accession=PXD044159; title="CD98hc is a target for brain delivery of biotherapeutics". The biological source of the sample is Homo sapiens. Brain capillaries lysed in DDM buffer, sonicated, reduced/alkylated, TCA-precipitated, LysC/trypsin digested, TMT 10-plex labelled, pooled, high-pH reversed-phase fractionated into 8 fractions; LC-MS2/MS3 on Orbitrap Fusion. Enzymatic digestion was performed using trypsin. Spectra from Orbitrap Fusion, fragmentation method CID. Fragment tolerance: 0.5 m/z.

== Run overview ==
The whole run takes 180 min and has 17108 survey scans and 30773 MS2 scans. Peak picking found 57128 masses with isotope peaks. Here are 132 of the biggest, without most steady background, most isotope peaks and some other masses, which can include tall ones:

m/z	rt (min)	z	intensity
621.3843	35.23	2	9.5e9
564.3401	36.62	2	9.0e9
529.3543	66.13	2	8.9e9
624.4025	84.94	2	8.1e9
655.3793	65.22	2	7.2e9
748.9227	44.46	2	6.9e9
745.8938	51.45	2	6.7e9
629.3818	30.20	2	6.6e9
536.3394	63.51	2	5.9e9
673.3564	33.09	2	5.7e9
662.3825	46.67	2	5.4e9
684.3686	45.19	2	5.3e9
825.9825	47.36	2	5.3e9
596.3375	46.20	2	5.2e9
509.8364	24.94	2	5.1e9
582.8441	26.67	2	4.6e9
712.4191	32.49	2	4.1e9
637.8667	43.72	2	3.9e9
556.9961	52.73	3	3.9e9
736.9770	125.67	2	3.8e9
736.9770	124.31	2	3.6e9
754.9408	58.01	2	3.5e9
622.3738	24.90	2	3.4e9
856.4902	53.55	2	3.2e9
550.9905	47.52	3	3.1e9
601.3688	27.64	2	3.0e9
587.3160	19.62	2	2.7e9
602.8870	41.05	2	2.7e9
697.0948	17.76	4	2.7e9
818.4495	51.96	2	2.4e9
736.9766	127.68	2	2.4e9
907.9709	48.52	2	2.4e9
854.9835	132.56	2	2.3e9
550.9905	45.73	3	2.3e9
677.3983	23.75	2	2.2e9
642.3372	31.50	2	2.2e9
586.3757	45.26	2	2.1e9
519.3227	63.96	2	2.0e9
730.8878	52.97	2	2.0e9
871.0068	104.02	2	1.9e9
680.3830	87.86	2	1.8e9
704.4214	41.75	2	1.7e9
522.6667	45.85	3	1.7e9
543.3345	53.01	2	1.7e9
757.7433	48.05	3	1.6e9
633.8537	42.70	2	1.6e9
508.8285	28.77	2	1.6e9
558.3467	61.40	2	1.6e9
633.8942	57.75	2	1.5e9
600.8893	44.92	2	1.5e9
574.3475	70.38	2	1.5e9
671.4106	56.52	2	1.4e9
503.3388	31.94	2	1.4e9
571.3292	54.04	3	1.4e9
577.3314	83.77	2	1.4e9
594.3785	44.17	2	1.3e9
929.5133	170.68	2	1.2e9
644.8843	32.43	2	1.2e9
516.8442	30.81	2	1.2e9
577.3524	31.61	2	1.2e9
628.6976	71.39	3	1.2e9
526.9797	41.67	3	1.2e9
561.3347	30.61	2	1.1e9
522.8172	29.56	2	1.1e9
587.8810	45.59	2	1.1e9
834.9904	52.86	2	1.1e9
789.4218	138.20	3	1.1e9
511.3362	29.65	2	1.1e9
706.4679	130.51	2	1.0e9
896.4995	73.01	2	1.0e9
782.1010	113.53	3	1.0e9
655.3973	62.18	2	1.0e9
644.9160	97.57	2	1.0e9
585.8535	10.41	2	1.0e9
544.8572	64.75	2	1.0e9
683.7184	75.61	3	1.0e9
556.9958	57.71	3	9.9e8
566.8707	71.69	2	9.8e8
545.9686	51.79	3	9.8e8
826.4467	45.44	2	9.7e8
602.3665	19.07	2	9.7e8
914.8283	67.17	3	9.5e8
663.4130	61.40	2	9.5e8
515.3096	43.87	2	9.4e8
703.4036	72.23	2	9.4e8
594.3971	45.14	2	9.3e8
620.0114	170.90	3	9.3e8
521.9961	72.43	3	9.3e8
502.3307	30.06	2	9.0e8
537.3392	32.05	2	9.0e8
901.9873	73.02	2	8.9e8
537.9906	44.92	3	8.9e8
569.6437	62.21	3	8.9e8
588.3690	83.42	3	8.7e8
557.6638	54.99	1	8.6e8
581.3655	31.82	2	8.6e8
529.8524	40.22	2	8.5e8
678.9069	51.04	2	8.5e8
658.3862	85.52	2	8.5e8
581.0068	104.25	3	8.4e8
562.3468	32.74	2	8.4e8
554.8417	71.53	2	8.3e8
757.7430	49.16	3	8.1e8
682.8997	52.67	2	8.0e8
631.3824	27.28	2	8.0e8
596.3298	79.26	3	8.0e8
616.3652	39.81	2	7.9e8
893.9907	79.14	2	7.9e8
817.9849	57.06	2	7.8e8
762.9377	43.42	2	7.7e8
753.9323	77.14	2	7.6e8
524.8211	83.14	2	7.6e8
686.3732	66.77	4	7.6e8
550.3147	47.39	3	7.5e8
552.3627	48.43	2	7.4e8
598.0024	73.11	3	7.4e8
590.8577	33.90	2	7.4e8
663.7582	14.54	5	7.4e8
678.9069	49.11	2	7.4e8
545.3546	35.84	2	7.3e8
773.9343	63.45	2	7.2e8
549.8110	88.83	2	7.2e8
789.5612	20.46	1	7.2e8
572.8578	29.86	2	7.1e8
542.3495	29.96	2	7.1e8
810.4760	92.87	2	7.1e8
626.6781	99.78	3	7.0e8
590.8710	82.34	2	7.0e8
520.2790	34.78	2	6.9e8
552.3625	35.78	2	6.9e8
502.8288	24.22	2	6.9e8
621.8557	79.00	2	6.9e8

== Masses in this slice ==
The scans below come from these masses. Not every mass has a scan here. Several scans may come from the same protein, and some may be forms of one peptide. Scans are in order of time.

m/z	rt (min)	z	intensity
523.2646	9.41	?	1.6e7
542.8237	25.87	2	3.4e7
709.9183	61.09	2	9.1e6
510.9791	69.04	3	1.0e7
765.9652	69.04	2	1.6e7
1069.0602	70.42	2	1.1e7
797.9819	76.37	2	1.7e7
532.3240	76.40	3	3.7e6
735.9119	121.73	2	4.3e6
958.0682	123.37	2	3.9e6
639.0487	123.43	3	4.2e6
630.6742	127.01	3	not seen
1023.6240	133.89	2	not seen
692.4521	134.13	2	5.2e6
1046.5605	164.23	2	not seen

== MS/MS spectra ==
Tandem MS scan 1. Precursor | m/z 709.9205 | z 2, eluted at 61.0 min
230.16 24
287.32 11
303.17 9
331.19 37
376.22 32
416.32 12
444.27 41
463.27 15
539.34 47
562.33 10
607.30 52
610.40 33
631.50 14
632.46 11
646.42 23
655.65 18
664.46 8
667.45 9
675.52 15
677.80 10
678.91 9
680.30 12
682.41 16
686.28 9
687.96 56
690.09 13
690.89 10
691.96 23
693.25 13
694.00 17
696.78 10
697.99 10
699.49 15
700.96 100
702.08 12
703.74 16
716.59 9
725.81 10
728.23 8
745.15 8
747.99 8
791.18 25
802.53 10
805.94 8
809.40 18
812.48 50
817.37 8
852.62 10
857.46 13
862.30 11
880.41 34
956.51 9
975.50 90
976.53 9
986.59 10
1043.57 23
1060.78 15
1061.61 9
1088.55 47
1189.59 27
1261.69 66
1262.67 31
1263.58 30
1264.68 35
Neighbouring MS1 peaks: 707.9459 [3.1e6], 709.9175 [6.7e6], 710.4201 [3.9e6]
First choice: [TMT6plex]-ETFHLVSK[TMT6plex] (0.85) / [TMT6plex]-TIYTTAYK[TMT6plex] (0.10)
More than one peptide fits the precursor and some of the fragments.
Source protein: AP-3 complex subunit sigma-1 (AP3S1, Q92572)
What each peak is for the leading candidate: 700.96 -> p-H2O^2, 607.30 -> b3, 812.48 -> y5, 331.19 -> a1, 376.22 -> y1, 1043.57 -> b7, 675.52 -> y4, 463.27 -> y2, 1060.78 -> y7, 857.46 -> b5, 562.33 -> y3, 956.51 -> b6, 1061.61 -> y7 isotope

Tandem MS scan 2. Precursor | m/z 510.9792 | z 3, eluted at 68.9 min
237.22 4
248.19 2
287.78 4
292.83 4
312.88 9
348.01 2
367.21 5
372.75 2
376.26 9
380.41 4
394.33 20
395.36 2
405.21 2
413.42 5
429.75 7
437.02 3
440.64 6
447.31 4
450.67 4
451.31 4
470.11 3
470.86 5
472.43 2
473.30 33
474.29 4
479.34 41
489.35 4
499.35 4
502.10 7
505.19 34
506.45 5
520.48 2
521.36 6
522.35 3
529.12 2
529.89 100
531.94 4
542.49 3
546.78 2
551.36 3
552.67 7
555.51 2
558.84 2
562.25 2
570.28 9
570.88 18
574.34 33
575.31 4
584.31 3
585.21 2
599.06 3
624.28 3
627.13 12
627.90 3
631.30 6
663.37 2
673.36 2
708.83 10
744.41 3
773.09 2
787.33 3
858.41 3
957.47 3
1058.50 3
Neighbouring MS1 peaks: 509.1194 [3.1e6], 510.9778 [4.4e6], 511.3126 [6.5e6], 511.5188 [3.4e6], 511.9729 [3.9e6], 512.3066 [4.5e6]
First choice: [TMT6plex]-GSSAVLNVTPK[TMT6plex] (0.99)
Source protein: DENN domain-containing protein 3 (DENND3, A2RUS2)
What each peak is: 529.89 -> b9^2, 479.34 -> b8^2, 505.19 -> p-H2O^3, 574.34 -> y3, 473.30 -> y2, 394.33 -> y5^2, 376.26 -> y1, 570.28 -> y9-H2O^2, 429.75 -> b7^2, 631.30 -> b5, 575.31 -> y3 isotope, 474.29 -> y2 isotope, 858.41 -> b7, 744.41 -> b6, 1058.50 -> b9, 957.47 -> b8, 787.33 -> y5, 372.75 -> b6^2

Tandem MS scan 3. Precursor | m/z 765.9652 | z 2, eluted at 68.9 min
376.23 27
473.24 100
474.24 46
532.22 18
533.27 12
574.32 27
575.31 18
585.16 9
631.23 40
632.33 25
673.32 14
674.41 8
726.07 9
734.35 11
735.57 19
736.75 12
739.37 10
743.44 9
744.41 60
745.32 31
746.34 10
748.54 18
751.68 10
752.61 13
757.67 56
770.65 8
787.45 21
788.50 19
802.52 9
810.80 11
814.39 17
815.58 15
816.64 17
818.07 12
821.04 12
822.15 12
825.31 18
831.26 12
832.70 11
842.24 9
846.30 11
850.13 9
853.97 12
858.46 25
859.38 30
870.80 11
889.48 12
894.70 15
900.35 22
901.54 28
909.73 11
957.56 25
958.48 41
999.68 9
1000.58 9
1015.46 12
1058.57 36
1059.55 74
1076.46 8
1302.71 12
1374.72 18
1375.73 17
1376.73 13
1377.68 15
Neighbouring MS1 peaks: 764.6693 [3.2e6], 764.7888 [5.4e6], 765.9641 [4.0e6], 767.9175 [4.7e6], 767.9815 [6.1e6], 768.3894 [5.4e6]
Same neutral mass as scan 2, at another charge and at about the same time. Recurring here: that scan's b6, b7, b8, b9, y1, y2, y3 and y5.
First choice: [TMT6plex]-GSSAVLNVTPK[TMT6plex] (0.99)
Source protein: DENN domain-containing protein 3 (DENND3, A2RUS2)
What each peak is: 473.24 -> y2, 744.41 -> b6, 631.23 -> b5, 1058.57 -> b9, 745.32 -> b6 isotope, 376.23 -> y1, 574.32 -> y3, 957.56 -> b8, 858.46 -> b7, 787.45 -> y5, 532.22 -> b4, 673.32 -> y4, 999.68 -> y7

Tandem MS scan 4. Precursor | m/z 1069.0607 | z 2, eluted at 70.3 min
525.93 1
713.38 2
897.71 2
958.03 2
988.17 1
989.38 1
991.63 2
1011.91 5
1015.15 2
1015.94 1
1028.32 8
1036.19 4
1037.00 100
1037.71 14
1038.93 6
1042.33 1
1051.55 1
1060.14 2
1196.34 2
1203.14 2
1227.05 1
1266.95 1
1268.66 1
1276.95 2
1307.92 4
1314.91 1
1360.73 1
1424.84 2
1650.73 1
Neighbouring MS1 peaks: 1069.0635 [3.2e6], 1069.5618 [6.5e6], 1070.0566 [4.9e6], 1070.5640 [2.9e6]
First choice: [TMT6plex]-TRPEFYLNSYM[Oxidation]NK[TMT6plex] (0.60)
Source protein: Collagen alpha-3(VI) chain (COL6A3, P12111), if the peptide is right
What each peak is: 1060.14 -> p-H2O^2, 713.38 -> b4

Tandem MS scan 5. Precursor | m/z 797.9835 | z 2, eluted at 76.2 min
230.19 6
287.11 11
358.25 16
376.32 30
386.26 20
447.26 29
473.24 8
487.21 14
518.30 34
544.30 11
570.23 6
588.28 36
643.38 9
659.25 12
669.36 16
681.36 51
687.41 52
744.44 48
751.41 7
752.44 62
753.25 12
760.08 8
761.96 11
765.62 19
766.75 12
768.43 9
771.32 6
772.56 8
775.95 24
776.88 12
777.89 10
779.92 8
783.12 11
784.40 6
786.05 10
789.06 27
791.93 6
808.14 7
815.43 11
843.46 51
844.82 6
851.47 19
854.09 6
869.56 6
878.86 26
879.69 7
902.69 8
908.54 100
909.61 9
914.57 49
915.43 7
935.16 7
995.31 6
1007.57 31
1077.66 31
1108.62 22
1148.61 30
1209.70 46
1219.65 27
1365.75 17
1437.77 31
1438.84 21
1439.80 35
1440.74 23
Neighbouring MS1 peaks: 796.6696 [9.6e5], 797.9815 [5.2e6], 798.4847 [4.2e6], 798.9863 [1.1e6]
First choice: [TMT6plex]-GVTTVGVAYAAK[TMT6plex] (0.99)
Source protein: Putative cytochrome b-c1 complex subunit Rieske-like protein 1 (UQCRFS1P1, P0C7P4) (or a close relative)
What each peak is: 908.54 -> y7, 752.44 -> y5, 687.41 -> b5, 681.36 -> y4, 843.46 -> b7, 914.57 -> b8, 744.44 -> b6, 1209.70 -> y10, 588.28 -> b4, 518.30 -> y3, 1007.57 -> y8, 1077.66 -> b9, 1148.61 -> b10, 376.32 -> y1, 447.26 -> y2, 789.06 -> p-H2O^2, 1219.65 -> b11, 1108.62 -> y9, 386.26 -> b2, 851.47 -> y6, 669.36 -> b5-H2O, 358.25 -> a2 or y1-H2O, 487.21 -> b3, 753.25 -> y5 isotope, 287.11 -> b1, 909.61 -> y7 isotope, 915.43 -> b8 isotope, 570.23 -> b4-H2O

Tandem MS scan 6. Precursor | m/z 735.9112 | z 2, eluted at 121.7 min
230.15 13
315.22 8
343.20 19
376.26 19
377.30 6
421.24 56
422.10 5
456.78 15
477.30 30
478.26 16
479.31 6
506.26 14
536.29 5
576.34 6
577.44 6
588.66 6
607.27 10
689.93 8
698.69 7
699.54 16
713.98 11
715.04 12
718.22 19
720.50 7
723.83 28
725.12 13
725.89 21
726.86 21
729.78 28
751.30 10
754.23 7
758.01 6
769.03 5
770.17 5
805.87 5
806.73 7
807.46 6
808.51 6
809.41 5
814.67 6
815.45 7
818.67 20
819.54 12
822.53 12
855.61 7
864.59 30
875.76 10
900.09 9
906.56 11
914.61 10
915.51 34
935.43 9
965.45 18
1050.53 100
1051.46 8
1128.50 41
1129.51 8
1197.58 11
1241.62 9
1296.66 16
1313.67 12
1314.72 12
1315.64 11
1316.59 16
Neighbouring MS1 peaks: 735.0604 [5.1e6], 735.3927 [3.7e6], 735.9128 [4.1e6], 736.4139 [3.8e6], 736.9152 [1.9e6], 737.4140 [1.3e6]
First choice: [TMT6plex]-LYTGSALDFVR (0.99)
Source protein: Collagen alpha-3(VI) chain (COL6A3, P12111)
What each peak is: 1050.53 -> b8, 421.24 -> y3, 1128.50 -> y10, 864.59 -> y8, 343.20 -> b1, 965.45 -> y9, 1296.66 -> b10, 506.26 -> b2, 822.53 -> b6, 1197.58 -> b9, 751.30 -> b5, 607.27 -> b3, 935.43 -> b7, 1129.51 -> y10 isotope, 1051.46 -> b8 isotope, 315.22 -> a1, 720.50 -> y6, 807.46 -> y7, 422.10 -> y3 isotope, 536.29 -> y4

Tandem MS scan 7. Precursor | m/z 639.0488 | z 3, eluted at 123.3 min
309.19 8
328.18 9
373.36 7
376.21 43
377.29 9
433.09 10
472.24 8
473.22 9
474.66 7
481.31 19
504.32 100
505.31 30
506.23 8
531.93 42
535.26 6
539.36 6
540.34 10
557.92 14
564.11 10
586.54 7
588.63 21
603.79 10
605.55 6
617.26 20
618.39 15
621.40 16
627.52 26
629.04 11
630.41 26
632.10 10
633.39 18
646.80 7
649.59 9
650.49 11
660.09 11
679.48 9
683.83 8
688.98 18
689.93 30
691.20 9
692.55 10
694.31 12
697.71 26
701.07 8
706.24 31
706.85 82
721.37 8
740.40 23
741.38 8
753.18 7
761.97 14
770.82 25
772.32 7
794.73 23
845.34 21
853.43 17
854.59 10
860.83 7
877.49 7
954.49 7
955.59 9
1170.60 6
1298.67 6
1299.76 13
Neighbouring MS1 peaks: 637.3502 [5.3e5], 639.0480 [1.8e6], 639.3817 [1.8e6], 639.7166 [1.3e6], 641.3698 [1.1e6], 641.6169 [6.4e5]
First choice: LLTPITTLTSEQIQK[TMT6plex] (0.99)
Source protein: Collagen alpha-3(VI) chain (COL6A3, P12111)
What each peak is: 504.32 -> y2, 706.85 -> b13^2, 376.21 -> y1, 531.93 -> y7^2, 505.31 -> y2 isotope, 794.73 -> y12^2, 740.40 -> b7, 845.34 -> y13^2, 588.63 -> y8^2, 617.26 -> y3, 481.31 -> y6^2, 633.39 -> p-H2O^3, 853.43 -> b8, 621.40 -> b6-H2O, 854.59 -> b8 isotope, 377.29 -> y1 isotope, 328.18 -> b3, 741.38 -> b7 isotope, 309.19 -> y3^2, 373.36 -> y4^2, 954.49 -> b9, 1298.67 -> b12, 1170.60 -> b11

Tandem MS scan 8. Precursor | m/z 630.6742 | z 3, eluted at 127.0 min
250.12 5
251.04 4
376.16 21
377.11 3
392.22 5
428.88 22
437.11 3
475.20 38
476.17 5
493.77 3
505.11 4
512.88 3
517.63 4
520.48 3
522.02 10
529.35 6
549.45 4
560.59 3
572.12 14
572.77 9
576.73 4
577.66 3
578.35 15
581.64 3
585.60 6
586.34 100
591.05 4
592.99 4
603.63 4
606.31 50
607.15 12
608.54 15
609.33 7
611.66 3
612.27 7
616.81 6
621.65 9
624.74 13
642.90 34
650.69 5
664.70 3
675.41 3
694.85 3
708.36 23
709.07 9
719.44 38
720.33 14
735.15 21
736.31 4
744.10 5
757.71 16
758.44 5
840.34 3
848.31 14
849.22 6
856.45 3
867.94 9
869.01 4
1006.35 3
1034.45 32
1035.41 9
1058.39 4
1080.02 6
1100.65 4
First choice: [TMT6plex]-TEC[Carbamidomethyl]DLWHLMVK[TMT6plex] (0.99)
Source protein: DENN domain-containing protein 3 (DENND3, A2RUS2)
What each peak is: 586.34 -> b7^2, 606.31 -> y3, 475.20 -> y2, 719.44 -> y4, 642.90 -> b8^2, 1034.45 -> b6, 708.36 -> b9^2, 428.88 -> y5^2, 376.16 -> y1, 735.15 -> b4, 757.71 -> b10^2, 578.35 -> y7^2, 848.31 -> b5, 720.33 -> y4 isotope, 624.74 -> p-H2O^3, 607.15 -> y3 isotope, 522.02 -> y6^2, 1035.41 -> b6 isotope, 849.22 -> b5 isotope, 476.17 -> y2 isotope, 736.31 -> b4 isotope, 517.63 -> b6^2, 377.11 -> y1 isotope, 856.45 -> y5

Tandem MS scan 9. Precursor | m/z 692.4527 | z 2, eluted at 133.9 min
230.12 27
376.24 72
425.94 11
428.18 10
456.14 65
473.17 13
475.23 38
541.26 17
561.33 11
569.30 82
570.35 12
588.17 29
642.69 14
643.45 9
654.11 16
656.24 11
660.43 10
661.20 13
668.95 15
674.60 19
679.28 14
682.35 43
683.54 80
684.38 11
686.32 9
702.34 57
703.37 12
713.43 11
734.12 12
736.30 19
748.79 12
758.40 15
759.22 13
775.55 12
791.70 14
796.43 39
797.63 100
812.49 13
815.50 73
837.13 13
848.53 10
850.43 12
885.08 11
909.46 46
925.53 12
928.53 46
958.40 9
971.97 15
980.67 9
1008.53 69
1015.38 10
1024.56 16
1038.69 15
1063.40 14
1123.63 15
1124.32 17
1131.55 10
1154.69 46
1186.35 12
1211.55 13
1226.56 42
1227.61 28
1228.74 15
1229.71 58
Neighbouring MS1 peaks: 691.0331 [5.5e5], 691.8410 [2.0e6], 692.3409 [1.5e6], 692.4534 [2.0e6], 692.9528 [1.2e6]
First choice: [TMT6plex]-PEILNLVK[TMT6plex] (0.99)
Source protein: Collagen alpha-3(VI) chain (COL6A3, P12111)
What each peak is: 569.30 -> b3, 683.54 -> p-H2O^2, 815.50 -> y5, 376.24 -> y1, 1008.53 -> b7, 456.14 -> b2, 702.34 -> y4, 909.46 -> b6, 928.53 -> y6, 682.35 -> b4, 796.43 -> b5, 475.23 -> y2, 541.26 -> a3, 703.37 -> y4 isotope, 428.18 -> a2

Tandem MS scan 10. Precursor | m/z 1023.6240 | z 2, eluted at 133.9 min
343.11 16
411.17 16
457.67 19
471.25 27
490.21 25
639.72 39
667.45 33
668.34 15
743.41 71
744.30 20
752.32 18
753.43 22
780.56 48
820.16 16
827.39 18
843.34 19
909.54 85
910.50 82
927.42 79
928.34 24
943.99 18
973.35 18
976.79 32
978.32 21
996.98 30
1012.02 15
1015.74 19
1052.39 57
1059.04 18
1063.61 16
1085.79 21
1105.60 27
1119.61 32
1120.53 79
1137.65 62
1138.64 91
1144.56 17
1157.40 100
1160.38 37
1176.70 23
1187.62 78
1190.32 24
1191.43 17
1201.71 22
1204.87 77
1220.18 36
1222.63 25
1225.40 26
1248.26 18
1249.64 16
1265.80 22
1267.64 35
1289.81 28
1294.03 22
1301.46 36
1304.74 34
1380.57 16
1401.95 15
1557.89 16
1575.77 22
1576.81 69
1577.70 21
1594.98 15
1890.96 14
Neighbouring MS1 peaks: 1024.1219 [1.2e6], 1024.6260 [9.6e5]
First choice: [TMT6plex]-LQPVLQ[Deamidated]PLPSPGVGGK[TMT6plex] (0.80)
Source protein: Collagen alpha-3(VI) chain (COL6A3, P12111), if the peptide is right
What each peak is: 909.54 -> b6, 927.42 -> y8, 743.41 -> y6, 1137.65 -> y10, 780.56 -> b5, 667.45 -> b4, 1119.61 -> b8, 471.25 -> b2, 490.21 -> y3, 928.34 -> y8 isotope, 1575.77 -> y14, 744.30 -> y6 isotope, 1557.89 -> y14-H2O, 343.11 -> b1, 1249.64 -> y11-NH3, 668.34 -> b4 isotope

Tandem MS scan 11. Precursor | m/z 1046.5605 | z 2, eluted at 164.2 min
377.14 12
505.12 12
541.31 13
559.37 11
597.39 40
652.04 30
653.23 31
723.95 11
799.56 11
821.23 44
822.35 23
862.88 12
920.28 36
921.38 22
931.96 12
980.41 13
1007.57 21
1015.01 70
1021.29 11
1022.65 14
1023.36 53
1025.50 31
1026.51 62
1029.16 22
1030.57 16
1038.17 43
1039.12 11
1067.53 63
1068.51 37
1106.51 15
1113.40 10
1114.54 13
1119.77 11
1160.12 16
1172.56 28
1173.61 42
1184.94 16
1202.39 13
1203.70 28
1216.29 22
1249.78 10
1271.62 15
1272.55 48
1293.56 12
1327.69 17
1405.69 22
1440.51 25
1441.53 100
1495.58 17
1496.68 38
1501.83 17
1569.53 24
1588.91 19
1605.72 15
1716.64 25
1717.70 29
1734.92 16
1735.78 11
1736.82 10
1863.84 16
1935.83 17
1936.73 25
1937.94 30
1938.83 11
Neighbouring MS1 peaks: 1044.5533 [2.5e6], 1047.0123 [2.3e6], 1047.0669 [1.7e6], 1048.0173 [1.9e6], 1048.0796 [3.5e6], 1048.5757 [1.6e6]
First choice: [TMT6plex]-QFSNDVFPEFYLK[TMT6plex] (0.99)
Source protein: Collagen alpha-3(VI) chain (COL6A3, P12111)
What each peak is: 1067.53 -> b7, 821.23 -> b5, 1068.51 -> b7 isotope, 920.28 -> b6, 1025.50 -> y6, 652.04 -> y3, 1717.70 -> b12 isotope, 1172.56 -> y7, 1716.64 -> b12, 1440.51 -> b10, 822.35 -> b5 isotope, 921.38 -> b6 isotope, 1734.92 -> y12, 1271.62 -> y8, 505.12 -> b2, 1293.56 -> b9, 1735.78 -> y12 isotope, 799.56 -> y4

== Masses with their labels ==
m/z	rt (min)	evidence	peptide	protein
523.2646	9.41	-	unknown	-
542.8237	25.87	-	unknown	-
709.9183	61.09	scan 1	[TMT6plex]-ETFHLVSK[TMT6plex]	AP3S1
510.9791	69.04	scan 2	[TMT6plex]-GSSAVLNVTPK[TMT6plex]	DENND3
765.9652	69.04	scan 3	[TMT6plex]-GSSAVLNVTPK[TMT6plex]	DENND3
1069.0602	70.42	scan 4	[TMT6plex]-TRPEFYLNSYM[Oxidation]NK[TMT6plex] (uncertain)	COL6A3, if the peptide is right
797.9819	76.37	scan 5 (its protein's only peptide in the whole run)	[TMT6plex]-GVTTVGVAYAAK[TMT6plex]	UQCRFS1P1 (or a close relative) (rests on one peptide)
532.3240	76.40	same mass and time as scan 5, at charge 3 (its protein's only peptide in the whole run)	[TMT6plex]-GVTTVGVAYAAK[TMT6plex]	UQCRFS1P1 (or a close relative) (rests on one peptide)
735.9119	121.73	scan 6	[TMT6plex]-LYTGSALDFVR	COL6A3
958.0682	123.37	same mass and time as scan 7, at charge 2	LLTPITTLTSEQIQK[TMT6plex]	COL6A3
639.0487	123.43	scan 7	LLTPITTLTSEQIQK[TMT6plex]	COL6A3
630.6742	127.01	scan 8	[TMT6plex]-TEC[Carbamidomethyl]DLWHLMVK[TMT6plex]	DENND3
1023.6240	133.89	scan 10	[TMT6plex]-LQPVLQ[Deamidated]PLPSPGVGGK[TMT6plex] (uncertain)	COL6A3, if the peptide is right
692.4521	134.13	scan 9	[TMT6plex]-PEILNLVK[TMT6plex]	COL6A3
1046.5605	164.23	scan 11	[TMT6plex]-QFSNDVFPEFYLK[TMT6plex]	COL6A3

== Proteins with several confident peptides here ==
- Scans 2, 3 and 8: 2 peptides of DENN domain-containing protein 3 (DENND3, A2RUS2). These scans cover residues 501-511 and 799-809 of its 1198 residues.
- Scans 6, 7, 9 and 11: 4 peptides of Collagen alpha-3(VI) chain (COL6A3, P12111). These scans cover residues 523-533, 897-904, 1404-1418 and 1479-1491 of its 3177 residues. Scans 4 and 10 may belong here too.